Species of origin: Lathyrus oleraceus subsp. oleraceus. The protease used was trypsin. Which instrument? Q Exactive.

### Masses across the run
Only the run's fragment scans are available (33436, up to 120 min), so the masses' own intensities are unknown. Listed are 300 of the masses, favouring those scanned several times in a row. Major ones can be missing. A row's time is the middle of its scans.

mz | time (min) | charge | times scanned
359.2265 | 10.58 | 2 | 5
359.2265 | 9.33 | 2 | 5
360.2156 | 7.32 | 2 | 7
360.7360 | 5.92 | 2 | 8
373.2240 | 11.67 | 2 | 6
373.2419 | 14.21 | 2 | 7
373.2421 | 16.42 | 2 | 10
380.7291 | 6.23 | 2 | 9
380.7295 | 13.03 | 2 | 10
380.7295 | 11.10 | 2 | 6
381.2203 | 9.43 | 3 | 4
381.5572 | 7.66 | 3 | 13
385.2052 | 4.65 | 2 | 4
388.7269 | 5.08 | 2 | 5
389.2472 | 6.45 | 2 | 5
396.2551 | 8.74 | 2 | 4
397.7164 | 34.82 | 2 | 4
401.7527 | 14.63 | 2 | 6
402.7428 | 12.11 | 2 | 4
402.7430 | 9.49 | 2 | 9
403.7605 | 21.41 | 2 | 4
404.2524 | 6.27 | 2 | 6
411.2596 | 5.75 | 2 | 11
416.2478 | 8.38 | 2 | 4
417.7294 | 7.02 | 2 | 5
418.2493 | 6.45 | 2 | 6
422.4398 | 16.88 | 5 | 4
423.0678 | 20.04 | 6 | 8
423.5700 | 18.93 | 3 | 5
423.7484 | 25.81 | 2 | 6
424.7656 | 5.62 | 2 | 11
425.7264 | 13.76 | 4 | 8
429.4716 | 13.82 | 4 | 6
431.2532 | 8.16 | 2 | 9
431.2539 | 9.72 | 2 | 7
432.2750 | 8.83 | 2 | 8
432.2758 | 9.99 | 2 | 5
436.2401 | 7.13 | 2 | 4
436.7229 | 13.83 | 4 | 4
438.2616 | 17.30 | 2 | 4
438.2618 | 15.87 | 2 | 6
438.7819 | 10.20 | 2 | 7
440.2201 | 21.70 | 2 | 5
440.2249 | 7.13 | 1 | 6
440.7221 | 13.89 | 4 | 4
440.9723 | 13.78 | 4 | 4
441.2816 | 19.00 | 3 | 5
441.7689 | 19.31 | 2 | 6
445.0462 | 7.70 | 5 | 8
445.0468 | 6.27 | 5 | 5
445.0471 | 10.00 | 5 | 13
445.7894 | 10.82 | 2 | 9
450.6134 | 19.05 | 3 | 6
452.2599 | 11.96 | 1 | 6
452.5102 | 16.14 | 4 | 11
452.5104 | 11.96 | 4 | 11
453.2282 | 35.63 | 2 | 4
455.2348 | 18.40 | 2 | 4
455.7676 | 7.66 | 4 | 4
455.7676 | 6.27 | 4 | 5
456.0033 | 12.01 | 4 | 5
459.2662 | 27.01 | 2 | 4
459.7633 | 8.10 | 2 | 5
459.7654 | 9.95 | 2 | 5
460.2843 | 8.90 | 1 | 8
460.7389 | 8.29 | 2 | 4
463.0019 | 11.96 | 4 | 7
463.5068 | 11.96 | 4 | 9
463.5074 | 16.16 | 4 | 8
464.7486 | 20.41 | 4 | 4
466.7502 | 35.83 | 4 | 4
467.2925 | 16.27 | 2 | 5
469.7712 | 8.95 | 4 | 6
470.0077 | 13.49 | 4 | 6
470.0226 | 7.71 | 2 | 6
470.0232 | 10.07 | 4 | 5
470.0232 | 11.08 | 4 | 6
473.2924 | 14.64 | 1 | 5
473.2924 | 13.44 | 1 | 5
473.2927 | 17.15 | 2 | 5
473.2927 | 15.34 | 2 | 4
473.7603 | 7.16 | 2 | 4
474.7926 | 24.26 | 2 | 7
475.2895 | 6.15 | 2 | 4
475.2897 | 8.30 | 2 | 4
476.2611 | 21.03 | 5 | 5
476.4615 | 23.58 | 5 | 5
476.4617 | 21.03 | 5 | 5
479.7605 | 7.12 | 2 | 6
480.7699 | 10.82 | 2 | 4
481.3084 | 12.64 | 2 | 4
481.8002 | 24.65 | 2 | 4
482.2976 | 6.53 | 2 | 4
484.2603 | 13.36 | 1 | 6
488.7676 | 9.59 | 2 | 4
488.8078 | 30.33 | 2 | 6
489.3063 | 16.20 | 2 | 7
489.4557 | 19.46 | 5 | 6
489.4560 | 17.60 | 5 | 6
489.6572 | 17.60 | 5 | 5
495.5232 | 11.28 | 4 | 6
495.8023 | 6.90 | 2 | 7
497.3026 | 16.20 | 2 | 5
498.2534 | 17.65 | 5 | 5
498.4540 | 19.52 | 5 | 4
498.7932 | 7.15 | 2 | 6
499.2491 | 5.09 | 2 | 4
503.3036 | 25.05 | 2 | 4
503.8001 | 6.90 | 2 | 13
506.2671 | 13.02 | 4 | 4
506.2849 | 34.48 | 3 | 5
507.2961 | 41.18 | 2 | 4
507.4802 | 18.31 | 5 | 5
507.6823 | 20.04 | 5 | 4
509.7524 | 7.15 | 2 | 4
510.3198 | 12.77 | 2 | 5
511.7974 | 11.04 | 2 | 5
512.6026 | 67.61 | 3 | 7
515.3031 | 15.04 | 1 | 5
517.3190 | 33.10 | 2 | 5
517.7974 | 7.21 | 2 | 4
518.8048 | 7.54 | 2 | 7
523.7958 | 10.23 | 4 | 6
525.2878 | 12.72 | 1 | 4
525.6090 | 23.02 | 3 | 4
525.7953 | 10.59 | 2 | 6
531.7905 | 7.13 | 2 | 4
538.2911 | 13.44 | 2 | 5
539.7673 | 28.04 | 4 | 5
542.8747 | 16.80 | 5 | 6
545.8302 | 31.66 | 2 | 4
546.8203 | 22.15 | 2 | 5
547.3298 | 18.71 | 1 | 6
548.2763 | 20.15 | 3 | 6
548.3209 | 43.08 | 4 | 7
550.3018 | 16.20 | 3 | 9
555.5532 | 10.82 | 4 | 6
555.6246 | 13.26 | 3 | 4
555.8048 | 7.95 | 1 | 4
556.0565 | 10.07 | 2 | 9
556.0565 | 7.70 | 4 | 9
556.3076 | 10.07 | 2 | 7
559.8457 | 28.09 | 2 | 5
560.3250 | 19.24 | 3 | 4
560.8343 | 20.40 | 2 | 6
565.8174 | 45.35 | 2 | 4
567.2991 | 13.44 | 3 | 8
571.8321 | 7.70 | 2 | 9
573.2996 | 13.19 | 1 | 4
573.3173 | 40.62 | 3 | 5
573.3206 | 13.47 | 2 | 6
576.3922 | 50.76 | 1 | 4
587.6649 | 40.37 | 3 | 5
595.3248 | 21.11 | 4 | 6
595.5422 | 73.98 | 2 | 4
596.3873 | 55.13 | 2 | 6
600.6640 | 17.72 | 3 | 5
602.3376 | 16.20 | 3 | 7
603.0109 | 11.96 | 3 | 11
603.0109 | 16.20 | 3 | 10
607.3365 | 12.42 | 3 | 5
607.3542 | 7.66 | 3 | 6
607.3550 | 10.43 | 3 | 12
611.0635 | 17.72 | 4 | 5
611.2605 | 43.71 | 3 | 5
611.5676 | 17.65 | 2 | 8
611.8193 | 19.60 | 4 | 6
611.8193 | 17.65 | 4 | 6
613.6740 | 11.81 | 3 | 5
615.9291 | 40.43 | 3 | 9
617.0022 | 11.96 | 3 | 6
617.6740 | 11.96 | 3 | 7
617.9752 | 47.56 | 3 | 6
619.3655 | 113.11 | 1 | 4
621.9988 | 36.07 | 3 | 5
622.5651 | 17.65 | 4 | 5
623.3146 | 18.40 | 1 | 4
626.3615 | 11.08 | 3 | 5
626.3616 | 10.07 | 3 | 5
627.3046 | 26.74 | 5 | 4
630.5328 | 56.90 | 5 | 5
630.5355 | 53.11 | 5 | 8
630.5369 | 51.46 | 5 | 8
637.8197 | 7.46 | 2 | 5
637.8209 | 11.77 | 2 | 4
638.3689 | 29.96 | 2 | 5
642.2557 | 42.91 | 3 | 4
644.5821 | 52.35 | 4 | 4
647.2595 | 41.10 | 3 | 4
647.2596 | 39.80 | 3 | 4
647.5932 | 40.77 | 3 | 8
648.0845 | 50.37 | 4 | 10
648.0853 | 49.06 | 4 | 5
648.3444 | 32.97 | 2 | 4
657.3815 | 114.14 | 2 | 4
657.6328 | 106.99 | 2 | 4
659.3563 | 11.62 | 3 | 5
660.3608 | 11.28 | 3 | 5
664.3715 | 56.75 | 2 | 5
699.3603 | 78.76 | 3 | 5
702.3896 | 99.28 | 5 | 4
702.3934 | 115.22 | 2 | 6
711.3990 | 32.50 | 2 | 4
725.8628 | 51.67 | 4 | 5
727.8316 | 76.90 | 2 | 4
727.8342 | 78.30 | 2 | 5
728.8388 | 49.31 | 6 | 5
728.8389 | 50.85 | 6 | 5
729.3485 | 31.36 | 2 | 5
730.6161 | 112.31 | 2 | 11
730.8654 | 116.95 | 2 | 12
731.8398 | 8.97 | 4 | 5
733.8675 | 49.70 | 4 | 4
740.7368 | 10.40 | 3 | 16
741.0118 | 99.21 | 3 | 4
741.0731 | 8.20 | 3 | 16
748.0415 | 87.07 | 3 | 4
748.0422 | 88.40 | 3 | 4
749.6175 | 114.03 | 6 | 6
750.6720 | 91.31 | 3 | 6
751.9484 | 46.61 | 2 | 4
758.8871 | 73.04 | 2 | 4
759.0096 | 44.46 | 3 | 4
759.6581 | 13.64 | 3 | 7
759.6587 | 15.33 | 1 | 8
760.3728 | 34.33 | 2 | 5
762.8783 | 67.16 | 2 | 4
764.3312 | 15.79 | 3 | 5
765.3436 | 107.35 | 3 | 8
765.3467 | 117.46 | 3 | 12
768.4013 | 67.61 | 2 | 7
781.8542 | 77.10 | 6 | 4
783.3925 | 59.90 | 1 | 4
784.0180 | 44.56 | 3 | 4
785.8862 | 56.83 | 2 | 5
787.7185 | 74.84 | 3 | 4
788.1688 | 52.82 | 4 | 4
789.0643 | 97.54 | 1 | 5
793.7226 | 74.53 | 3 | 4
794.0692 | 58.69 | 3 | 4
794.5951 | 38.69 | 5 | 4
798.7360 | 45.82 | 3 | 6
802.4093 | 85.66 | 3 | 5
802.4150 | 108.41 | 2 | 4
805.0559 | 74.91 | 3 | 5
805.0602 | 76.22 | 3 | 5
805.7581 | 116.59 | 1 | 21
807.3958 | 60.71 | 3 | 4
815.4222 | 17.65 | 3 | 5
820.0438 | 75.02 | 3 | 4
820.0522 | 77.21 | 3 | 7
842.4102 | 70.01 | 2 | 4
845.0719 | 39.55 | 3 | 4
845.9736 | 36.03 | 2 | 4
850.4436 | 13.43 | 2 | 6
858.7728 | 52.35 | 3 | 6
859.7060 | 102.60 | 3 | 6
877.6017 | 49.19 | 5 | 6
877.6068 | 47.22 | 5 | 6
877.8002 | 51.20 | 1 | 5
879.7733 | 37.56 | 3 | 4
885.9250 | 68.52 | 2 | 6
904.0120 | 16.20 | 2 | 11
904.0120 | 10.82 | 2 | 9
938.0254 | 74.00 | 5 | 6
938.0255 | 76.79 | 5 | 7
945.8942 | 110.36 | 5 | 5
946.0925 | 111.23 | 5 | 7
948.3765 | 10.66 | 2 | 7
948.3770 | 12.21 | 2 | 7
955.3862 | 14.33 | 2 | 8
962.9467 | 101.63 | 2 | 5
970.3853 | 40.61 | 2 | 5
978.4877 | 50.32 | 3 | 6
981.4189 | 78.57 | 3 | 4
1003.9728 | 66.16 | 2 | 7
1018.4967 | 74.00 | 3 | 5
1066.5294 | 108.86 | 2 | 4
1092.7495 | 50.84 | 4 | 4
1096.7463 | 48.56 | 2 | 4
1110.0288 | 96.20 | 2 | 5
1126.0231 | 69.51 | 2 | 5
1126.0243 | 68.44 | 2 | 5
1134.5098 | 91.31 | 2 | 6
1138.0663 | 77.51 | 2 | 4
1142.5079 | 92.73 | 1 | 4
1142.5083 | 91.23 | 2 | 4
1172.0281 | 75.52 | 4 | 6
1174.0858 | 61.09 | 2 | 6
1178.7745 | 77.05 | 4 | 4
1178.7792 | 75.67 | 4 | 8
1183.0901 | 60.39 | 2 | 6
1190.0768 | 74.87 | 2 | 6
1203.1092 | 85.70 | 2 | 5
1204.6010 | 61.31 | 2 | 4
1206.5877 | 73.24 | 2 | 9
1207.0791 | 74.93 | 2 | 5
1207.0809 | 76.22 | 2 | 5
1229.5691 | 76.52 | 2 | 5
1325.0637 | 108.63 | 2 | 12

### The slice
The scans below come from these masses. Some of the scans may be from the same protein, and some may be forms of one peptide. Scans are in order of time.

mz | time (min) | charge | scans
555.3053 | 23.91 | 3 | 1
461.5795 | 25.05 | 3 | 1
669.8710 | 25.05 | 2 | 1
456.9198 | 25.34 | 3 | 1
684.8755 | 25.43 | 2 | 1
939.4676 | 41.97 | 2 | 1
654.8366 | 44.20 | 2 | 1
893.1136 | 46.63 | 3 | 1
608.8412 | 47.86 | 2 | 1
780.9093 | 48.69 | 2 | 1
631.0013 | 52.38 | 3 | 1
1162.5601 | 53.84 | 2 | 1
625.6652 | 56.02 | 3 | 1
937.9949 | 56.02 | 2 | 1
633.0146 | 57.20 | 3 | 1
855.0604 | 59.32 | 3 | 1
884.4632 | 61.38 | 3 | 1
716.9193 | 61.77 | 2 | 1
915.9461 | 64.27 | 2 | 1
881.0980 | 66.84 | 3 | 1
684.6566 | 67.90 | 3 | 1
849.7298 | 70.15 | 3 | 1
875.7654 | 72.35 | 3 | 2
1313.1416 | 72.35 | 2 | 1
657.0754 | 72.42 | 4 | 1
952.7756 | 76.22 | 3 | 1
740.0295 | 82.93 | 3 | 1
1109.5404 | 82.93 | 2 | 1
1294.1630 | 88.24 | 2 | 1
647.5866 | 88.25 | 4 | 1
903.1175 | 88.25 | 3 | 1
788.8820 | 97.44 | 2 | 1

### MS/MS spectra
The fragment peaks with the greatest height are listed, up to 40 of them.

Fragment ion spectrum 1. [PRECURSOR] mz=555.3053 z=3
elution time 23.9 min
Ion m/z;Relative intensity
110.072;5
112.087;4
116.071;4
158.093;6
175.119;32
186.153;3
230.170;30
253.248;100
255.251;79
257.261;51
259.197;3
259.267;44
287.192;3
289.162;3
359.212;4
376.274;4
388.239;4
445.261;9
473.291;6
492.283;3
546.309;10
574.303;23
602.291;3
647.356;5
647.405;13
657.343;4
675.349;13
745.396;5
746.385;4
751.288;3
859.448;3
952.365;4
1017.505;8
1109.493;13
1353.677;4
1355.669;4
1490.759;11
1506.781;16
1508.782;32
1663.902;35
ID: [+229.1629]-GTGETINDK[+229.1629]DR (confidence 99%)
From: Uncharacterized protein (KIW84_075518, A0A9D4VVK0)
Assigned peaks:
mz,ion
112.087,Imm-R-NH3
158.093,y1-NH3
175.119,y1
230.170,whole tag
259.197,a1
287.192,b1
388.239,b2
445.261,b3
546.309,a4
574.303,b4
647.356,a5
647.405,y3
657.343,b5-H2O
675.349,b5
745.396,b10++
859.448,y5-NH3
1017.505,b8
1663.902,parent

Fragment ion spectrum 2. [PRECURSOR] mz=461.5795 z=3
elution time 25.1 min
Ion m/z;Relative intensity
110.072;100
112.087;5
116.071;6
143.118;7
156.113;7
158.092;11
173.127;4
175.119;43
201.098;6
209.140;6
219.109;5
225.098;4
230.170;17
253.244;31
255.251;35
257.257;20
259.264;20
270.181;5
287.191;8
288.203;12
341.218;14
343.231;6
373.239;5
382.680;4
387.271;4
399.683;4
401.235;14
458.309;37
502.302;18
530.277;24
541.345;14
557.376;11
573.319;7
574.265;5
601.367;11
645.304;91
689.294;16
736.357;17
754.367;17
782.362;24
ID: [+229.1629]-GNEDHVDVIR (confidence 99%)
From: a variant or close relative of 14-3-3-like protein (P46266)
Assigned peaks:
mz,ion
110.072,Imm-H
112.087,Imm-R-NH3
158.092,y1-NH3
175.119,y1
230.170,whole tag
287.191,b1
288.203,y2
373.239,a2
382.680,b5-H2O++
387.271,y3
401.235,b2
502.302,y4
530.277,b3
601.367,y5
645.304,b4
754.367,a5
782.362,b5

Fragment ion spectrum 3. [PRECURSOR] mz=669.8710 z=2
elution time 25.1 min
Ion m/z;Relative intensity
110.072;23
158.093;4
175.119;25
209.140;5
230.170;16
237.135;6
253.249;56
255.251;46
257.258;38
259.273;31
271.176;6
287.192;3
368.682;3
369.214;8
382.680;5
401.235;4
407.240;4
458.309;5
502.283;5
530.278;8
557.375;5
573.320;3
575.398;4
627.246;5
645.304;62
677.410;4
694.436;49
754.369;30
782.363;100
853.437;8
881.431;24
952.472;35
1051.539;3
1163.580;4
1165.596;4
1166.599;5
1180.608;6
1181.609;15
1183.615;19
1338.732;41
ID: [+229.1629]-GNEDHVAVIR (confidence 99%)
From: 14-3-3-like protein (P46266)
Assigned peaks:
mz,ion
110.072,Imm-H
158.093,y1-NH3
175.119,y1
209.140,internal-HV-CO
230.170,whole tag
237.135,internal-HV
271.176,y2-NH3
287.192,b1
382.680,b5-H2O++
401.235,b2
407.240,internal-HVAV
458.309,y4
502.283,a3
530.278,b3
557.375,y5
645.304,b4
677.410,y6-NH3
694.436,y6
754.369,a5
782.363,b5
853.437,a6
881.431,b6
952.472,b7
1051.539,b8
1338.732,parent

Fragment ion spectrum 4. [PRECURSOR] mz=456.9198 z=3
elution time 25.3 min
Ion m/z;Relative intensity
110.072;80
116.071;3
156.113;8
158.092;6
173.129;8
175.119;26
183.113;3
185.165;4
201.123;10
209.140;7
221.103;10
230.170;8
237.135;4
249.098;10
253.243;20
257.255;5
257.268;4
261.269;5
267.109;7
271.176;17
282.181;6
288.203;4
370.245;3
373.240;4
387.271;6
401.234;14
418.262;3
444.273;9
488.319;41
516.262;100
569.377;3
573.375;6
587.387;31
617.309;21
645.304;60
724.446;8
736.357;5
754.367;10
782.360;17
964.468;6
ID: [+229.1629]-GNDEHVTVIR (confidence 99%)
From: a variant or close relative of 14-3-3-like protein (P46266)
Assigned peaks:
mz,ion
110.072,Imm-H
158.092,y1-NH3
173.129,internal-VT-CO
175.119,y1
183.113,internal-VT-H2O
201.123,internal-VT
209.140,internal-HV-CO
230.170,whole tag
237.135,internal-HV
249.098,internal-EH-H2O
267.109,internal-EH
271.176,y2-NH3
288.203,y2
370.245,y3-NH3
373.240,a2
387.271,y3
401.234,b2
488.319,y4
516.262,b3
569.377,y5-H2O
587.387,y5
617.309,a4
645.304,b4
724.446,y6
754.367,a5
782.360,b5
964.468,b7-H2O

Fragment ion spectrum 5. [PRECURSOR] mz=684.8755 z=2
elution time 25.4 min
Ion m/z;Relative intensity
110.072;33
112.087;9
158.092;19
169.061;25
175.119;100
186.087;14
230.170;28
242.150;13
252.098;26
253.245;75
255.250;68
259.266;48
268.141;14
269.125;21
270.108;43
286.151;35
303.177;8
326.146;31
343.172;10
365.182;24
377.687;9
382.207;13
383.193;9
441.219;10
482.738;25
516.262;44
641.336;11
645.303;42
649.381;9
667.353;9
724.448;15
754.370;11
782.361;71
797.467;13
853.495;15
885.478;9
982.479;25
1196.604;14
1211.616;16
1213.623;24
Same neutral mass as scan 4, in a different charge state and at about the same time. The peaks in common include scan 4's b3, b4, b5, y1 and y6.
ID: [+229.1629]-GNDEHVTVIR (confidence 99%)
From: a variant or close relative of 14-3-3-like protein (P46266)
Assigned peaks:
mz,ion
110.072,Imm-H
112.087,Imm-R-NH3
158.092,y1-NH3
175.119,y1
230.170,whole tag
441.219,b6++
482.738,b7-H2O++
516.262,b3
645.303,b4
724.448,y6
754.370,a5
782.361,b5
853.495,y7
982.479,b7

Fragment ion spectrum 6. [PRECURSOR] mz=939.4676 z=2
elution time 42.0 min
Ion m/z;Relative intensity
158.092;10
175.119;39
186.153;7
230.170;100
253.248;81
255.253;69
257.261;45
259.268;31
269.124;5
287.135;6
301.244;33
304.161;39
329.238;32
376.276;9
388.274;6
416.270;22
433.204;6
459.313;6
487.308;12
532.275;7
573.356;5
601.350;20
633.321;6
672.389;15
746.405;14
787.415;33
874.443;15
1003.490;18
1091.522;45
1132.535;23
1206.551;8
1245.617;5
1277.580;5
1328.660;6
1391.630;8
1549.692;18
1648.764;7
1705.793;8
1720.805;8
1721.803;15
ID: [+229.1629]-VSANADSEELTVEER (confidence 99%)
From: 14-3-3-like protein (P46266)
Assigned peaks:
mz,ion
158.092,y1-NH3
175.119,y1
230.170,whole tag
287.135,y2-NH3
301.244,a1
304.161,y2
329.238,b1
388.274,a2
416.270,b2
433.204,y3
459.313,a3
487.308,b3
532.275,y4
573.356,a4
601.350,b4
633.321,y5
672.389,b5
746.405,y6
787.415,b6
874.443,b7
1003.490,b8
1091.522,y9
1132.535,b9
1206.551,y10
1245.617,b10
1277.580,y11
1328.660,b11-H2O
1391.630,y12
1549.692,y14

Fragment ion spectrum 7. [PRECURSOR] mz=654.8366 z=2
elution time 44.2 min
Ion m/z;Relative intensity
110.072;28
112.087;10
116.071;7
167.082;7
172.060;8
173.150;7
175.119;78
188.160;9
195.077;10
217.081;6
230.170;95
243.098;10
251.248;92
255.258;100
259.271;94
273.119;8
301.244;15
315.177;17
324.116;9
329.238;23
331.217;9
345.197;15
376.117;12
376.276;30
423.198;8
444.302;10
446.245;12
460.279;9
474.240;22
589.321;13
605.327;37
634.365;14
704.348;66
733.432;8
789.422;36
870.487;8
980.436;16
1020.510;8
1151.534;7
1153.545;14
ID: [+229.1629]-VMEDLTTDR (confidence 75%); alternatively other (confidence 25%)
From: EF-hand domain-containing protein (KIW84_010825, A0A9D4YKZ0), if the peptide is right
Assigned peaks:
mz,ion
112.087,Imm-R-NH3
175.119,y1
230.170,whole tag
273.119,y2-NH3
301.244,a1
329.238,b1
376.117,internal-MED
460.279,b2
589.321,b3
605.327,y5
704.348,b4
980.436,y8

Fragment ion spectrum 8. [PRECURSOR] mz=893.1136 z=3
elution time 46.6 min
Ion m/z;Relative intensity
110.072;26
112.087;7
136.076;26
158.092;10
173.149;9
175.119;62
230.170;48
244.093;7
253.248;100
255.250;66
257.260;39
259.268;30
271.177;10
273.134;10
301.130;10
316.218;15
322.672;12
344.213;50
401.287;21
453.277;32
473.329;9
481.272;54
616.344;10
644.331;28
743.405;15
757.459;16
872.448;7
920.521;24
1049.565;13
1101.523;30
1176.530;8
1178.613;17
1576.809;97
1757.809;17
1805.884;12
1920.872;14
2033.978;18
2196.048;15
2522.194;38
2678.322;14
ID: [+229.1629]-NHYVEGGDAGNREEYINELIR (confidence 99%)
From: 60S ribosomal protein L7-4 (KIW84_013959, A0A9D5GYW1)
Assigned peaks:
mz,ion
110.072,Imm-H
112.087,Imm-R-NH3
136.076,Imm-Y
158.092,y1-NH3
175.119,y1
230.170,whole tag
244.093,internal-NE
271.177,y2-NH3
273.134,internal-HY-CO
301.130,internal-HY
316.218,a1
322.672,b3++
344.213,b1
401.287,y3
453.277,a2
481.272,b2
616.344,a3
644.331,b3
743.405,b4
757.459,y6
872.448,b5
920.521,y7
1049.565,y8
1101.523,b8
1178.613,y9
1576.809,y13
1757.809,b14
1805.884,y16
1920.872,b15

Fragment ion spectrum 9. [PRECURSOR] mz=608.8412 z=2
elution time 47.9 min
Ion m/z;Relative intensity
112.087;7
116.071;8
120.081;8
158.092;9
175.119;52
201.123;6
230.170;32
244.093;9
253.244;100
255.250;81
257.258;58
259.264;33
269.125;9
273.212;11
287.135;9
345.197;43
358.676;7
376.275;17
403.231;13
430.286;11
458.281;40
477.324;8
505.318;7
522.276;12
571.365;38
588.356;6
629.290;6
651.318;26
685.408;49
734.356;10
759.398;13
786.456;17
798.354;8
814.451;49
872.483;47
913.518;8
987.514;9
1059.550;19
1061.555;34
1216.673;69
ID: [+229.1629]-DLLNEVER (confidence 99%)
From: T-complex protein 1 subunit gamma (KIW84_013250, A0A9D5BJK4)
Assigned peaks:
mz,ion
112.087,Imm-R-NH3
158.092,y1-NH3
175.119,y1
230.170,whole tag
287.135,y2-NH3
345.197,b1
403.231,y3
430.286,a2
458.281,b2
571.365,b3
629.290,y5-NH3
685.408,b4
759.398,y6
786.456,a5
814.451,b5
872.483,y7
913.518,b6
1216.673,parent

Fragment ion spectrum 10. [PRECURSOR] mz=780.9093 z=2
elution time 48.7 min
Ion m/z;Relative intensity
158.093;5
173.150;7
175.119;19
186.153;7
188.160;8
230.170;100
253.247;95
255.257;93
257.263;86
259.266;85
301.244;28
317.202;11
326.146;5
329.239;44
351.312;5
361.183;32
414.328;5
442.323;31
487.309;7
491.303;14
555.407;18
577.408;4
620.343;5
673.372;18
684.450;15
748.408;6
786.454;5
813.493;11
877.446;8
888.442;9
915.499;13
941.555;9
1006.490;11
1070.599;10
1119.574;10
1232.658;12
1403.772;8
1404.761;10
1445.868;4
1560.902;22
ID: [+229.1629]-SIGADLEVADGER (confidence 90%)
From: Coatomer subunit beta' (KIW84_058236, A0A9D4X3B1)
Assigned peaks:
mz,ion
158.093,y1-NH3
175.119,y1
230.170,whole tag
317.202,b1
361.183,y3
487.309,b3
673.372,b5
786.454,b6
888.442,y8
915.499,b7

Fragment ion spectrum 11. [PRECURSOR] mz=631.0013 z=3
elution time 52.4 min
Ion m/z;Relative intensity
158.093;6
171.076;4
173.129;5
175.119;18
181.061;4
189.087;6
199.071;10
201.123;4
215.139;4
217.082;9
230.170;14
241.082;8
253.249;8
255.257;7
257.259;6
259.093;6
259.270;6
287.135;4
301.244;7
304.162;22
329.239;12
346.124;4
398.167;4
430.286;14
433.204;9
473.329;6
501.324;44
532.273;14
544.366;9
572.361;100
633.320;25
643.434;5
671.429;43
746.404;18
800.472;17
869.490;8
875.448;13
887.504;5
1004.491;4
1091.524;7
ID: [+229.1629]-VTAAVESEELTVEER (confidence 99%)
From: a variant or close relative of 14-3-3-like protein (P46266)
Assigned peaks:
mz,ion
158.093,y1-NH3
173.129,internal-TV-CO
175.119,y1
189.087,internal-ES-CO
199.071,internal-ES-H2O
201.123,internal-TV
215.139,internal-LT
217.082,internal-ES
230.170,whole tag
241.082,internal-EE-H2O
259.093,internal-EE
287.135,y2-NH3
301.244,a1
304.162,y2
329.239,b1
346.124,internal-ESE
430.286,b2
433.204,y3
473.329,a3
501.324,b3
532.273,y4
544.366,a4
572.361,b4
633.320,y5
643.434,a5
671.429,b5
746.404,y6
800.472,b6
869.490,b7-H2O
875.448,y7
887.504,b7
1004.491,y8
1091.524,y9

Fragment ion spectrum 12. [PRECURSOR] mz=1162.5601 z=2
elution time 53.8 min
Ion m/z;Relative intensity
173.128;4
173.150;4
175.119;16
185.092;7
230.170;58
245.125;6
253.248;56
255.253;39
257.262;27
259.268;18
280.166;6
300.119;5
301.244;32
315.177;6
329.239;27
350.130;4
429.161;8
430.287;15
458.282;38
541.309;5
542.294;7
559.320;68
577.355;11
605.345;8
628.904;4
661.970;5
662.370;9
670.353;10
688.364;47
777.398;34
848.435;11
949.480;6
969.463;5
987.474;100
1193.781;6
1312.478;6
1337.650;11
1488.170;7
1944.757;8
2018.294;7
ID: [+229.1629]-VEFGDATTTADPSDEPSISR (confidence 99%)
From: Pyrophosphate--fructose 6-phosphate 1-phosphotransferase subunit alpha (PFP-ALPHA, A0A9D4WAF6)
Assigned peaks:
mz,ion
175.119,y1
185.092,internal-PS
230.170,whole tag
245.125,y2-NH3
300.119,internal-DPS
301.244,a1
329.239,b1
429.161,internal-PSDE
430.287,a2
458.282,b2
541.309,y5-H2O
542.294,y5-NH3
559.320,y5
577.355,a3
605.345,b3
662.370,b4
670.353,y6-H2O
688.364,y6
777.398,b5
848.435,b6
949.480,b7
969.463,y9-H2O
987.474,y9
1337.650,b11

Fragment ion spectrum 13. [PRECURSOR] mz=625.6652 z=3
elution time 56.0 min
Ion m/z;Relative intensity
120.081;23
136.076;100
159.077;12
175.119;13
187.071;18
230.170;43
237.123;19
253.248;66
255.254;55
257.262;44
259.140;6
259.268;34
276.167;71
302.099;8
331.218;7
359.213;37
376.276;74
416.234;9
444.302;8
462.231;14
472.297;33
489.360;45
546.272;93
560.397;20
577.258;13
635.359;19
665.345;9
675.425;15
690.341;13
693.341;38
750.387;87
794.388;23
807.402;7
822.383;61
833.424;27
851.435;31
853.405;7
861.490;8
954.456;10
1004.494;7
ID: [+229.1629]-EIYDTYGEDALK[+229.1629] (confidence 99%)
From: Uncharacterized protein (KIW84_075518, A0A9D4VVK0)
Assigned peaks:
mz,ion
136.076,Imm-Y
159.077,internal-GE-CO
187.071,internal-GE
230.170,whole tag
302.099,internal-GED
331.218,a1
359.213,b1
376.276,y1
444.302,a2
472.297,b2
489.360,y2
560.397,y3
635.359,b3
675.425,y4
693.341,y10-H2O++
750.387,b4
833.424,b5-H2O
851.435,b5
861.490,y6

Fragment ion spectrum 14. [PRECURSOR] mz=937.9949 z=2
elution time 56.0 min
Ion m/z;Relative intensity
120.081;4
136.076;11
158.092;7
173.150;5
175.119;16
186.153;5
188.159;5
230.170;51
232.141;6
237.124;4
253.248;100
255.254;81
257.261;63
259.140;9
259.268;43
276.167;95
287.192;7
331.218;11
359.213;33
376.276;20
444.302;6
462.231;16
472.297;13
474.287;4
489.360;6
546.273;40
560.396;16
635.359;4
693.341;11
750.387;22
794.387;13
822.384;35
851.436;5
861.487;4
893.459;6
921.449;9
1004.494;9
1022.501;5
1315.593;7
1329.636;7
Same neutral mass as scan 13, in a different charge state and at about the same time. Recurring here: that scan's b2, b3, b4, b5, y1, y2, y3 and y6.
ID: [+229.1629]-EIYDTYGEDALK[+229.1629] (confidence 99%)
From: Uncharacterized protein (KIW84_075518, A0A9D4VVK0)
Assigned peaks:
mz,ion
136.076,Imm-Y
230.170,whole tag
331.218,a1
359.213,b1
376.276,y1
444.302,a2
472.297,b2
489.360,y2
560.396,y3
635.359,b3
693.341,y10-H2O++
750.387,b4
851.436,b5
861.487,y6
1315.593,b9

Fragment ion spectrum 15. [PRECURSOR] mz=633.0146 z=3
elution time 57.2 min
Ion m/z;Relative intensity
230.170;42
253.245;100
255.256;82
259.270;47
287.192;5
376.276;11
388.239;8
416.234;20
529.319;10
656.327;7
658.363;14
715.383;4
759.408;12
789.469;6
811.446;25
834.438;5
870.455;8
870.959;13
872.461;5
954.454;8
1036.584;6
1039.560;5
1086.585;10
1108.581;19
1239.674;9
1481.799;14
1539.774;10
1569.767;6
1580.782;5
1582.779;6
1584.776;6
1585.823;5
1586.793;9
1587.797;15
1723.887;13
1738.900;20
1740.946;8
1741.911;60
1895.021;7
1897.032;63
ID: [+229.1629]-DALEAM[+15.9949]VEFNK[+229.1629]R (confidence 25%); alternatively other (confidence 75%)
From: Reverse transcriptase zinc-binding domain-containing protein (KIW84_061578, A0A9D4W624), if the peptide is right
Assigned peaks:
mz,ion
230.170,whole tag
388.239,a2
416.234,b2
529.319,b3
658.363,b4
1239.674,y8
1481.799,y10
1897.032,parent

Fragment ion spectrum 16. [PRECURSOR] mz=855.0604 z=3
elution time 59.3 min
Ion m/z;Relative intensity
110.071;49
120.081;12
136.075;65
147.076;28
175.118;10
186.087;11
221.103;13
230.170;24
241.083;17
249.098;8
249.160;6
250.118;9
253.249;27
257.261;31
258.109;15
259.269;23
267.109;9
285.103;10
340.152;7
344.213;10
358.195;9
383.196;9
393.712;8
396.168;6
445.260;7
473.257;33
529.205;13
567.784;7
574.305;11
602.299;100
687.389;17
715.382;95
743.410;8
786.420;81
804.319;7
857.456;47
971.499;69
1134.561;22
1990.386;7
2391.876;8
ID: [+229.1629]-NEELAANYLLDHM[+15.9949]HEFDEQ (confidence 99%)
From: Ubiquitin receptor RAD23 (KIW84_066126, A0A9D4WIP7)
Assigned peaks:
mz,ion
110.071,Imm-H
120.081,Imm-F
136.075,Imm-Y
147.076,y1
186.087,internal-AN
230.170,whole tag
249.098,internal-HE-H2O
258.109,y2-H2O
267.109,internal-HE
285.103,internal-HM[+15.9949]
344.213,b1
445.260,a2
473.257,b2
529.205,internal-HEFD
574.305,a3
602.299,b3
687.389,a4
715.382,b4
786.420,b5
804.319,y6
857.456,b6
971.499,b7
1134.561,b8

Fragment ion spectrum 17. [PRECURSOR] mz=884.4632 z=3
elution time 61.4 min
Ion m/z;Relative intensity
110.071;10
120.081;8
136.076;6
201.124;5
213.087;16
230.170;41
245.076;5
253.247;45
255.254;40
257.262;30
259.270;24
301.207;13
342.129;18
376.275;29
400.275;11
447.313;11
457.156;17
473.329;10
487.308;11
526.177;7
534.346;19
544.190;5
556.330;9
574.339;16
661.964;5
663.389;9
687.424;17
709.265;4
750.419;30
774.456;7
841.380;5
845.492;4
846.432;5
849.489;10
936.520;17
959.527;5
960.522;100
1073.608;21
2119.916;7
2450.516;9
ID: [+229.1629]-AVSSLSADIPDEDSVSVSESAK[+229.1629] (confidence 99%)
From: Eukaryotic translation initiation factor 5B (KIW84_065224, A0A9D4WGF9)
Assigned peaks:
mz,ion
201.124,internal-SL
213.087,internal-PD
230.170,whole tag
245.076,internal-DE
301.207,b1
342.129,internal-PDE
376.275,y1
400.275,b2
447.313,y2
457.156,internal-PDED
487.308,b3
534.346,y3
544.190,internal-PDEDS
556.330,b4-H2O
574.339,b4
663.389,y4
687.424,b5
750.419,y5
774.456,b6
845.492,b7
846.432,y14++
849.489,y6
936.520,y7
960.522,b8
1073.608,b9

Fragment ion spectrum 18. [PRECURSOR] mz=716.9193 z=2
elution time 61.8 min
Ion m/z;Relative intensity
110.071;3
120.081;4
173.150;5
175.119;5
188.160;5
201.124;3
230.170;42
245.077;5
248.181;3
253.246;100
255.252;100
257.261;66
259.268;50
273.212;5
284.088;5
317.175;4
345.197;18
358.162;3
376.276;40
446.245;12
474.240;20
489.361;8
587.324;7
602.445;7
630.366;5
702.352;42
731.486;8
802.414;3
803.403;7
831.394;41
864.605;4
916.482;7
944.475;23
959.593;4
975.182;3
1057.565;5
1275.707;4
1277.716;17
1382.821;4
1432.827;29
ID: [+229.1629]-DELDELIK[+229.1629] (confidence 50%); alternatively [+229.1629]-DEIDEIIK[+229.1629] (confidence 50%)
The sequence fits with Ile and with Leu.
From: NAC domain-containing protein (KIW84_065109, A0A9D4WDL1)
Assigned peaks, assuming the first:
mz,ion
230.170,whole tag
345.197,b1
358.162,internal-ELD
376.276,y1
446.245,a2
474.240,b2
489.361,y2
587.324,b3
602.445,y3
702.352,b4
731.486,y4
803.403,a5
831.394,b5
916.482,a6
944.475,b6
959.593,y6
1057.565,b7
1432.827,parent

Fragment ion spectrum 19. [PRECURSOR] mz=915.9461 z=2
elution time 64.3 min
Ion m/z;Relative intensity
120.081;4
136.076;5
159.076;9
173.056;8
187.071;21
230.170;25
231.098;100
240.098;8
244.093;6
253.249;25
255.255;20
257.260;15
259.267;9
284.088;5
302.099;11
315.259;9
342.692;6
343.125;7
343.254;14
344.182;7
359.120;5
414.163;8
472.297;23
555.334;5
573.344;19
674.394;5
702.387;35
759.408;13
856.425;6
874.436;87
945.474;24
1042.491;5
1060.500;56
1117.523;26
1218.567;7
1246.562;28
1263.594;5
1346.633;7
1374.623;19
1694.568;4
ID: [+229.1629]-IETEGDADGEQILPD (confidence 99%)
From: T-complex protein 1 subunit gamma (KIW84_013250, A0A9D5BJK4)
Assigned peaks:
mz,ion
159.076,internal-EG-CO
173.056,internal-GD
187.071,internal-EG
230.170,whole tag
231.098,y2
244.093,internal-GDA
284.088,internal-EGD-H2O
302.099,internal-EGD
315.259,a1
343.254,b1
344.182,y3
359.120,internal-GDAD
472.297,b2
555.334,b3-H2O
573.344,b3
674.394,a4
702.387,b4
759.408,b5
856.425,b6-H2O
874.436,b6
945.474,b7
1042.491,b8-H2O
1060.500,b8
1117.523,b9
1218.567,a10
1246.562,b10
1346.633,a11
1374.623,b11

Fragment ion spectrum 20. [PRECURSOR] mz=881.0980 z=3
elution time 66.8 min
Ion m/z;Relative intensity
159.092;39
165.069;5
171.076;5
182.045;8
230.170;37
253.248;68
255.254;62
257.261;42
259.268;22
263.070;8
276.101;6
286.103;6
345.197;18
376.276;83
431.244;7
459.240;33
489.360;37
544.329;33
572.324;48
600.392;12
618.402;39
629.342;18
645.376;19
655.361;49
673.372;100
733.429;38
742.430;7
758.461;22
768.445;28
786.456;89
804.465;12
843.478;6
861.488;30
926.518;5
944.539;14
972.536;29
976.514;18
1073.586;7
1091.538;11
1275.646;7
ID: [+229.1629]-DNLTLWTSDM[+15.9949]QDDGADEIK[+229.1629] (confidence 99%)
From: 14-3-3-like protein (P46266)
Assigned peaks:
mz,ion
159.092,Imm-W
230.170,whole tag
263.070,internal-DM[+15.9949]
276.101,internal-M[+15.9949]Q
345.197,b1
376.276,y1
431.244,y6++
459.240,b2
489.360,y2
544.329,a3
572.324,b3
600.392,y3-H2O
618.402,y3
645.376,a4
655.361,b4-H2O
673.372,b4
733.429,y4
758.461,a5
768.445,b5-H2O
786.456,b5
804.465,y5
843.478,y6-H2O
861.488,y6
944.539,a6
972.536,b6
976.514,y7
1073.586,b7
1091.538,y8
1275.646,b9

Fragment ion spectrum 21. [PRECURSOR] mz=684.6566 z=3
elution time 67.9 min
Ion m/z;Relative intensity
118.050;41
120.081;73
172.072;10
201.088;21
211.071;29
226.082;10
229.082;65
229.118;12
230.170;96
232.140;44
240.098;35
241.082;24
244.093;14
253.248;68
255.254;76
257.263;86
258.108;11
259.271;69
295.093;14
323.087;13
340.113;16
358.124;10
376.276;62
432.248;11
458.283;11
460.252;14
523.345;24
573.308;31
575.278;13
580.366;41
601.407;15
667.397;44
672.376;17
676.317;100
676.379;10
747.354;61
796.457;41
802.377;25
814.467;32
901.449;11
ID: [+229.1629]-AMEDAIDSMNGIDLDGR (confidence 85%); alternatively other (confidence 15%)
From: Glycine-rich RNA-binding protein rz1a (KIW84_072465, A0A9D4VL16)
Assigned peaks:
mz,ion
230.170,whole tag
232.140,y2
432.248,b2
460.252,y4
575.278,y5
676.317,b4
747.354,b5

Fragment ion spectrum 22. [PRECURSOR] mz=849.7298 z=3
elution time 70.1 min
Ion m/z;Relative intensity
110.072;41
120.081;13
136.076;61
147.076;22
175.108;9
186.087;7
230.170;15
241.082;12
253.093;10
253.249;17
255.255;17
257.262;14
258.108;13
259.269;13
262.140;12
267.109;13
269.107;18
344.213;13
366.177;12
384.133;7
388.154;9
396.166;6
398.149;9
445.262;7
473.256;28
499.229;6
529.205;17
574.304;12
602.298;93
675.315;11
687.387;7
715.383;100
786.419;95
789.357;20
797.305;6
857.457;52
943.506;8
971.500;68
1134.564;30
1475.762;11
Relative to scan 16, the neutral mass is about 15.99 Da lighter. Shared peaks include that scan's b2, b3, b4, b5, b6, b7, b8 and y1.
ID: [+229.1629]-NEELAANYLLDHMHEFDEQ (confidence 99%)
From: Ubiquitin receptor RAD23 (KIW84_066126, A0A9D4WIP7)
Assigned peaks:
mz,ion
110.072,Imm-H
120.081,Imm-F
136.076,Imm-Y
147.076,y1
186.087,internal-AN
230.170,whole tag
253.093,internal-DH
258.108,y2-H2O
267.109,internal-HE
269.107,internal-HM
344.213,b1
366.177,internal-LDH
384.133,internal-DHM
398.149,internal-MHE
445.262,a2
473.256,b2
529.205,internal-HEFD
574.304,a3
602.298,b3
687.387,a4
715.383,b4
786.419,b5
857.457,b6
943.506,a7
971.500,b7
1134.564,b8
1475.762,b11

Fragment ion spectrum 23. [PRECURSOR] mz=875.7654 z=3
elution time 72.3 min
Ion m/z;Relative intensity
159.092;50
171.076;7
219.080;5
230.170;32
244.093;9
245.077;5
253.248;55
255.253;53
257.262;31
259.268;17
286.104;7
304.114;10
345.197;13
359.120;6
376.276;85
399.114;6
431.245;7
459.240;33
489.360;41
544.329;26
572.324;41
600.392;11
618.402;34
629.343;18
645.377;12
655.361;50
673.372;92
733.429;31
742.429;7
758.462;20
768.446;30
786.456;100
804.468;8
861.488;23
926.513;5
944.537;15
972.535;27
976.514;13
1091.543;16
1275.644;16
Relative to scan 20, this peptide measures about 16.00 Da lighter. Shared peaks include scan 20's y2, y3, y4, y5, y6, y6++, y7 and y8.
ID: [+229.1629]-DNLTLWTSDMQDDGADEIK[+229.1629] (confidence 99%)
From: 14-3-3-like protein (P46266)
Assigned peaks:
mz,ion
159.092,Imm-W
230.170,whole tag
244.093,internal-QD
245.077,internal-DE
286.104,internal-TSD-H2O
304.114,internal-TSD
345.197,b1
359.120,internal-QDD
376.276,y1
431.245,y6++
459.240,b2
489.360,y2
544.329,a3
572.324,b3
600.392,y3-H2O
618.402,y3
645.377,a4
655.361,b4-H2O
673.372,b4
733.429,y4
758.462,a5
768.446,b5-H2O
786.456,b5
804.468,y5
861.488,y6
944.537,a6
972.535,b6
976.514,y7
1091.543,y8
1275.644,b9

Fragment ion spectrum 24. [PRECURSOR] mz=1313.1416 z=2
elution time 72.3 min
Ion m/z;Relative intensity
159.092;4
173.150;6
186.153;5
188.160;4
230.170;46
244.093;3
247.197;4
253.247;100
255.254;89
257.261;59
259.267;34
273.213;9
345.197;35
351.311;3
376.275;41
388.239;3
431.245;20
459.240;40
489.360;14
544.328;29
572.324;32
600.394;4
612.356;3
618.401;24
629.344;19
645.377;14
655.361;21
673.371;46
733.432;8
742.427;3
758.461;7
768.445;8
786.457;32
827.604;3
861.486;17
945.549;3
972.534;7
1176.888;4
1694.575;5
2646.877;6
Same neutral mass as scan 23, at another charge and at about the same time. Recurring here: scan 23's b4, b5, b6, y1, y2, y3, y4 and y6.
ID: [+229.1629]-DNLTLWTSDMQDDGADEIK[+229.1629] (confidence 99%)
From: 14-3-3-like protein (P46266)
Assigned peaks:
mz,ion
159.092,Imm-W
230.170,whole tag
244.093,internal-QD
345.197,b1
376.275,y1
431.245,a2
459.240,b2
489.360,y2
544.328,a3
572.324,b3
600.394,y3-H2O
618.401,y3
645.377,a4
655.361,b4-H2O
673.371,b4
733.432,y4
758.461,a5
768.445,b5-H2O
786.457,b5
861.486,y6
972.534,b6

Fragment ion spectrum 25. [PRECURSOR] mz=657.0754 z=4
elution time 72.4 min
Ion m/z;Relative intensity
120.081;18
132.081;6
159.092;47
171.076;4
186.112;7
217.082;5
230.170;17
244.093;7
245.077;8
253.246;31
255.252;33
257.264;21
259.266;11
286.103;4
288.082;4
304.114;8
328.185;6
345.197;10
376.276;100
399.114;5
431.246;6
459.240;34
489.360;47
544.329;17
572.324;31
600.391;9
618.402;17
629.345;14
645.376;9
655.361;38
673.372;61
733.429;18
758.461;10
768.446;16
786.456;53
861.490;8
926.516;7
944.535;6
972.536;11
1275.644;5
Same neutral mass as scan 23, in a different charge state and at about the same time. The peaks in common include scan 23's b6, b9, y1, y2, y3, y4, y6 and y6++.
ID: [+229.1629]-DNLTLWTSDMQDDGADEIK[+229.1629] (confidence 99%)
From: 14-3-3-like protein (P46266)
Assigned peaks:
mz,ion
159.092,Imm-W
217.082,internal-DE-CO
230.170,whole tag
244.093,internal-QD
245.077,internal-DE
286.103,internal-TSD-H2O
288.082,internal-DDG
304.114,internal-TSD
345.197,b1
376.276,y1
431.246,y6++
459.240,b2
489.360,y2
544.329,a3
572.324,b3
600.391,y3-H2O
618.402,y3
645.376,a4
655.361,b4-H2O
673.372,b4
733.429,y4
758.461,a5
768.446,b5-H2O
786.456,b5
861.490,y6
944.535,a6
972.536,b6
1275.644,b9

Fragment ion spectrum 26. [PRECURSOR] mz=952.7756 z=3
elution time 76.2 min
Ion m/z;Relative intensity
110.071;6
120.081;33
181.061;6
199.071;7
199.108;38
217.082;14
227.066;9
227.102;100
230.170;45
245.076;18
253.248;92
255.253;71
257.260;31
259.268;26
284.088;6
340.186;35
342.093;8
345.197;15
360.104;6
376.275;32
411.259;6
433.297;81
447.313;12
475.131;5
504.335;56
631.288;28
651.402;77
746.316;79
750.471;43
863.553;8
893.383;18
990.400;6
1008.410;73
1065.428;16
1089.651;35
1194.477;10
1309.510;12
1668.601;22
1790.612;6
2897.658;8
ID: [+229.1629]-DNGDDFDGEDEDDVPEIVFAGK[+229.1629] (confidence 99%)
From: Eukaryotic translation initiation factor 5B (KIW84_065224, A0A9D4WGF9)
Assigned peaks:
mz,ion
120.081,Imm-F
199.108,internal-PE-CO
217.082,internal-ED-CO
227.066,internal-ED-H2O
227.102,internal-PE
230.170,whole tag
245.076,internal-ED
340.186,internal-PEI
342.093,internal-DED-H2O
345.197,b1
360.104,internal-DED
376.275,y1
433.297,y2
475.131,internal-DEDD
504.335,y3
631.288,b4
651.402,y4
746.316,b5
750.471,y5
863.553,y6
893.383,b6
990.400,b7-H2O
1008.410,b7
1065.428,b8
1089.651,y8
1194.477,b9
1309.510,b10
1668.601,b13

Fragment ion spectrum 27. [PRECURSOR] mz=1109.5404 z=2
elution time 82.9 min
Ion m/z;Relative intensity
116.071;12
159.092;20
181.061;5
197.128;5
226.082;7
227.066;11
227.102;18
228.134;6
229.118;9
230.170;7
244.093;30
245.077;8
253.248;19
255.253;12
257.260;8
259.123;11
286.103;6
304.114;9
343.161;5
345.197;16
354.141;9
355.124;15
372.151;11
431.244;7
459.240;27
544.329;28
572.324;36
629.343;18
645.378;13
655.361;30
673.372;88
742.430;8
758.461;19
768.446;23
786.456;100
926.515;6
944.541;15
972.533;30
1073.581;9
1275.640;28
ID: [+229.1629]-DNLTLWTSDVQDQLDEP (confidence 99%)
From: a variant or close relative of 14-3-3-like protein (P46266)
Assigned peaks:
mz,ion
116.071,y1
159.092,Imm-W
227.066,internal-DE-H2O
227.102,y2-H2O
228.134,internal-NL
229.118,internal-LD
230.170,whole tag
244.093,internal-QD
245.077,internal-DE
286.103,internal-TSD-H2O
304.114,internal-TSD
343.161,internal-DVQ
345.197,b1
372.151,internal-QDQ
431.244,a2
459.240,b2
544.329,a3
572.324,b3
645.378,a4
655.361,b4-H2O
673.372,b4
758.461,a5
768.446,b5-H2O
786.456,b5
944.541,a6
972.533,b6
1073.581,b7
1275.640,b9

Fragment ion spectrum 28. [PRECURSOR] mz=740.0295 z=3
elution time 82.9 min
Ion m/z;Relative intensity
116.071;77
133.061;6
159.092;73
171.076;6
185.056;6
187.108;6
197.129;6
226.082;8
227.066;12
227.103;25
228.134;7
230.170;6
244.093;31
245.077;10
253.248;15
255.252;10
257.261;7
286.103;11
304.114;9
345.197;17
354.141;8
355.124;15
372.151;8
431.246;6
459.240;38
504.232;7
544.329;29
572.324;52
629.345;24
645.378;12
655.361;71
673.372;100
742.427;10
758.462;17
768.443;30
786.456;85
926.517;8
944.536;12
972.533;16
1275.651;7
The same neutral mass as scan 27, at another charge and at about the same time. The peaks in common include scan 27's b1, b2, b3, b4, b5, b6, b9 and y1.
ID: [+229.1629]-DNLTLWTSDVQDQLDEP (confidence 99%)
From: a variant or close relative of 14-3-3-like protein (P46266)
Assigned peaks:
mz,ion
116.071,y1
159.092,Imm-W
227.066,internal-DE-H2O
227.103,y2-H2O
228.134,internal-NL
230.170,whole tag
244.093,internal-QD
245.077,internal-DE
286.103,internal-TSD-H2O
304.114,internal-TSD
345.197,b1
372.151,internal-QDQ
431.246,a2
459.240,b2
544.329,a3
572.324,b3
645.378,a4
655.361,b4-H2O
673.372,b4
758.462,a5
768.443,b5-H2O
786.456,b5
944.536,a6
972.533,b6
1275.651,b9

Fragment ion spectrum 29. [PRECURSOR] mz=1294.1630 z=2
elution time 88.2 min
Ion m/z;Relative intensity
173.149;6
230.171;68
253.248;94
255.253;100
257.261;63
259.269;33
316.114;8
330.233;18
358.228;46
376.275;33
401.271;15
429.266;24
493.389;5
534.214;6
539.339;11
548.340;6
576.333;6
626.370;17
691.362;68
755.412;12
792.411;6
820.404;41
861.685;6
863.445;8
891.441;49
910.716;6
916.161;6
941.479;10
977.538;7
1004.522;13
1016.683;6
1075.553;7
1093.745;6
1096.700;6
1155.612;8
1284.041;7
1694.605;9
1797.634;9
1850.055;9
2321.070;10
ID: [+229.1629]-QAFDEAIAELDTLGEESYK[+229.1629] (confidence 99%)
From: 14-3-3-like protein (P46266)
Assigned peaks:
mz,ion
230.171,whole tag
316.114,internal-DEA
330.233,a1
358.228,b1
376.275,y1
401.271,a2
429.266,b2
539.339,y2
548.340,a3
576.333,b3
626.370,y3
691.362,b4
755.412,y4
792.411,y12++
820.404,b5
863.445,a6
891.441,b6
941.479,y6
1004.522,b7
1075.553,b8
1155.612,y8

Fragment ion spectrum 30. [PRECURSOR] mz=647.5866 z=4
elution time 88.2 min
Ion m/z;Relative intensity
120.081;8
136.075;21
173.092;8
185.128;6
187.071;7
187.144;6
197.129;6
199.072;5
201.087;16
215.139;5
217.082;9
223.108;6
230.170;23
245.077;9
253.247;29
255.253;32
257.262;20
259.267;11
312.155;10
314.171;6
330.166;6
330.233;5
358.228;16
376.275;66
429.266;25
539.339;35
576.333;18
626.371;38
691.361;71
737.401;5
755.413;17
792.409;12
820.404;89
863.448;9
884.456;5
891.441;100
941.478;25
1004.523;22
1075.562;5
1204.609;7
The same neutral mass as scan 29, at another charge and at about the same time. The peaks in common include that scan's b7, b8, y1, y2, y3, y4, y6 and y12++.
ID: [+229.1629]-QAFDEAIAELDTLGEESYK[+229.1629] (confidence 99%)
From: 14-3-3-like protein (P46266)
Assigned peaks:
mz,ion
120.081,Imm-F
136.075,Imm-Y
173.092,internal-EA-CO
185.128,internal-AI
187.071,internal-GE
187.144,internal-TL-CO
197.129,internal-TL-H2O
199.072,internal-DT-H2O
201.087,internal-EA
215.139,internal-TL
217.082,internal-DT
230.170,whole tag
245.077,internal-DE
312.155,internal-LDT-H2O
314.171,internal-EAI
330.166,internal-LDT
330.233,a1
358.228,b1
376.275,y1
429.266,b2
539.339,y2
576.333,b3
626.371,y3
691.361,b4
737.401,y4-H2O
755.413,y4
792.409,y12++
820.404,b5
863.448,a6
884.456,y5
891.441,b6
941.478,y6
1004.523,b7
1075.562,b8
1204.609,b9

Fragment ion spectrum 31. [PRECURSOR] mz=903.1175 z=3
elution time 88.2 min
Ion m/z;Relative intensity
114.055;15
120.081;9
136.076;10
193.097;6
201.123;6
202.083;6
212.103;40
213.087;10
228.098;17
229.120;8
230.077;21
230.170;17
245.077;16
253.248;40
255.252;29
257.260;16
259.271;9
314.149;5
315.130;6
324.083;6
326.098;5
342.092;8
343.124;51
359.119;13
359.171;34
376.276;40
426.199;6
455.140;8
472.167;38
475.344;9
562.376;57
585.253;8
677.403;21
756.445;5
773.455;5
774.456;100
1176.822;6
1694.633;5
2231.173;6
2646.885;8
ID: [+42.0106]-ANDELQSLDLGYDPNFVPDSVK[+229.1629] (confidence 90%)
From: Eukaryotic translation initiation factor 3 subunit L (KIW84_050768, A0A9D5ACW5)
Assigned peaks:
mz,ion
114.055,b1
120.081,Imm-F
136.076,Imm-Y
201.123,internal-SL
202.083,internal-ND-CO
212.103,internal-PN
213.087,internal-DP
228.098,b2
229.120,internal-LD
230.077,internal-ND
230.170,whole tag
245.077,internal-DE
315.130,a3
326.098,b3-NH3
343.124,b3
359.119,internal-NDE
359.171,internal-PNF
376.276,y1
455.140,b4-NH3
472.167,b4
475.344,y2
562.376,y3
585.253,b5
677.403,y4
756.445,y5-H2O
774.456,y5

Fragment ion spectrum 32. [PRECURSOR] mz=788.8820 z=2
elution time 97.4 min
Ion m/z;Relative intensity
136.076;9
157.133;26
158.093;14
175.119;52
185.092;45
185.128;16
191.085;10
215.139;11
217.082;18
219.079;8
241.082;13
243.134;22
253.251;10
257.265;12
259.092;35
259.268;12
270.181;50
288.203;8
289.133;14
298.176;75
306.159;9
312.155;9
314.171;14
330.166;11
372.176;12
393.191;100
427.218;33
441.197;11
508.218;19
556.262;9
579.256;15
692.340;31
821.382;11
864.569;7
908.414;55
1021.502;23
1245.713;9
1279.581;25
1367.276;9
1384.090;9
ID: [+42.0106]-AAIEELSELADSMR (confidence 99%)
From: dynamin GTPase (KIW84_076234, A0A9D4ZZ61)
Assigned peaks:
mz,ion
157.133,internal-AI-CO
158.093,y1-NH3
175.119,y1
185.092,b2
185.128,internal-AI
191.085,internal-SM-CO
215.139,internal-IE-CO
217.082,internal-SE
219.079,internal-SM
241.082,internal-EE-H2O
243.134,internal-IE
259.092,internal-EE
270.181,a3
289.133,y2-NH3
298.176,b3
306.159,y2
312.155,internal-ELS-H2O
314.171,internal-AIE
330.166,internal-ELS
372.176,internal-IEE
393.191,y3
427.218,b4
508.218,y4
556.262,b5
579.256,y5
692.340,y6
821.382,y7
908.414,y8
1021.502,y9
1279.581,y11

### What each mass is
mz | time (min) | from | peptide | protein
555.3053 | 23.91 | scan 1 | [+229.1629]-GTGETINDK[+229.1629]DR | Uncharacterized protein (A0A9D4VVK0)
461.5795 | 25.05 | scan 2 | [+229.1629]-GNEDHVDVIR | a variant or close relative of 14-3-3-like protein (P46266)
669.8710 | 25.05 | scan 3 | [+229.1629]-GNEDHVAVIR | 14-3-3-like protein (P46266)
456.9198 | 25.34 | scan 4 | [+229.1629]-GNDEHVTVIR | a variant or close relative of 14-3-3-like protein (P46266)
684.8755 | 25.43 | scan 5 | [+229.1629]-GNDEHVTVIR | a variant or close relative of 14-3-3-like protein (P46266)
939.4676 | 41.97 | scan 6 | [+229.1629]-VSANADSEELTVEER | 14-3-3-like protein (P46266)
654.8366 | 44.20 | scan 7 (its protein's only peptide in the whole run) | [+229.1629]-VMEDLTTDR (uncertain) | EF-hand domain-containing protein (A0A9D4YKZ0), if the peptide is right (rests on one peptide)
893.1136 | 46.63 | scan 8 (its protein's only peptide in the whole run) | [+229.1629]-NHYVEGGDAGNREEYINELIR | 60S ribosomal protein L7-4 (A0A9D5GYW1) (rests on one peptide)
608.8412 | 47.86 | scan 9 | [+229.1629]-DLLNEVER | T-complex protein 1 subunit gamma (A0A9D5BJK4)
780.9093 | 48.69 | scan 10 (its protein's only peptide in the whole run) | [+229.1629]-SIGADLEVADGER | Coatomer subunit beta' (A0A9D4X3B1) (rests on one peptide)
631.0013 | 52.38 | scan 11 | [+229.1629]-VTAAVESEELTVEER | a variant or close relative of 14-3-3-like protein (P46266)
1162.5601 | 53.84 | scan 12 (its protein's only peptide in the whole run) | [+229.1629]-VEFGDATTTADPSDEPSISR | PFP-ALPHA (rests on one peptide)
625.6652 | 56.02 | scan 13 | [+229.1629]-EIYDTYGEDALK[+229.1629] | Uncharacterized protein (A0A9D4VVK0)
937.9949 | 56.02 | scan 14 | [+229.1629]-EIYDTYGEDALK[+229.1629] | Uncharacterized protein (A0A9D4VVK0)
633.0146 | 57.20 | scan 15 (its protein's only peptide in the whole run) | [+229.1629]-DALEAM[+15.9949]VEFNK[+229.1629]R (only a guess) | Reverse transcriptase zinc-binding domain-containing protein (A0A9D4W624), if the peptide is right (rests on one peptide)
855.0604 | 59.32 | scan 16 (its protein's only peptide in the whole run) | [+229.1629]-NEELAANYLLDHM[+15.9949]HEFDEQ | Ubiquitin receptor RAD23 (A0A9D4WIP7) (rests on one peptide)
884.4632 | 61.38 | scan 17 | [+229.1629]-AVSSLSADIPDEDSVSVSESAK[+229.1629] | Eukaryotic translation initiation factor 5B (A0A9D4WGF9)
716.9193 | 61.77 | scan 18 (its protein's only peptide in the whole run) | [+229.1629]-DELDELIK[+229.1629] (I or L uncertain) | NAC domain-containing protein (A0A9D4WDL1) (rests on one peptide)
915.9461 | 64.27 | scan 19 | [+229.1629]-IETEGDADGEQILPD | T-complex protein 1 subunit gamma (A0A9D5BJK4)
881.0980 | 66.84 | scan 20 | [+229.1629]-DNLTLWTSDM[+15.9949]QDDGADEIK[+229.1629] | 14-3-3-like protein (P46266)
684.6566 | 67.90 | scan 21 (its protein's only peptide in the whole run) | [+229.1629]-AMEDAIDSMNGIDLDGR | Glycine-rich RNA-binding protein rz1a (A0A9D4VL16) (rests on one peptide)
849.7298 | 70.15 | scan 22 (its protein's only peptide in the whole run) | [+229.1629]-NEELAANYLLDHMHEFDEQ | Ubiquitin receptor RAD23 (A0A9D4WIP7) (rests on one peptide)
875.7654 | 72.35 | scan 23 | [+229.1629]-DNLTLWTSDMQDDGADEIK[+229.1629] | 14-3-3-like protein (P46266)
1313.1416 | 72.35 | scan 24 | [+229.1629]-DNLTLWTSDMQDDGADEIK[+229.1629] | 14-3-3-like protein (P46266)
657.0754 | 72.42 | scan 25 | [+229.1629]-DNLTLWTSDMQDDGADEIK[+229.1629] | 14-3-3-like protein (P46266)
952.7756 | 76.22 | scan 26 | [+229.1629]-DNGDDFDGEDEDDVPEIVFAGK[+229.1629] | Eukaryotic translation initiation factor 5B (A0A9D4WGF9)
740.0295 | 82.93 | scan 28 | [+229.1629]-DNLTLWTSDVQDQLDEP | a variant or close relative of 14-3-3-like protein (P46266)
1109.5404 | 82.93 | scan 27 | [+229.1629]-DNLTLWTSDVQDQLDEP | a variant or close relative of 14-3-3-like protein (P46266)
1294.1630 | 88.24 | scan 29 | [+229.1629]-QAFDEAIAELDTLGEESYK[+229.1629] | 14-3-3-like protein (P46266)
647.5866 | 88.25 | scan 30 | [+229.1629]-QAFDEAIAELDTLGEESYK[+229.1629] | 14-3-3-like protein (P46266)
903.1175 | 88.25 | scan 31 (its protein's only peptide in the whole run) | [+42.0106]-ANDELQSLDLGYDPNFVPDSVK[+229.1629] | Eukaryotic translation initiation factor 3 subunit L (A0A9D5ACW5) (rests on one peptide)
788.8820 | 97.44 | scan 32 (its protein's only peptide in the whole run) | [+42.0106]-AAIEELSELADSMR | dynamin GTPase (A0A9D4ZZ61) (rests on one peptide)

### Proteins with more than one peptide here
- Scans 1, 13 and 14: 2 peptides of Uncharacterized protein (KIW84_075518, A0A9D4VVK0). These scans cover residues 68-79 and 194-204 of its 415 residues.
- Scans 2, 3, 4, 5, 6, 11, 20, 23, 24, 25, 27, 28, 29 and 30: 8 peptides of 14-3-3-like protein (P46266) or of its close relatives.
- Scans 9 and 19: 2 peptides of T-complex protein 1 subunit gamma (KIW84_013250, A0A9D5BJK4). These scans cover residues 464-471 and 623-637 of its 637 residues.
- Scans 17 and 26: 2 peptides of Eukaryotic translation initiation factor 5B (KIW84_065224, A0A9D4WGF9). These scans cover residues 70-91 and 208-229 of its 1300 residues.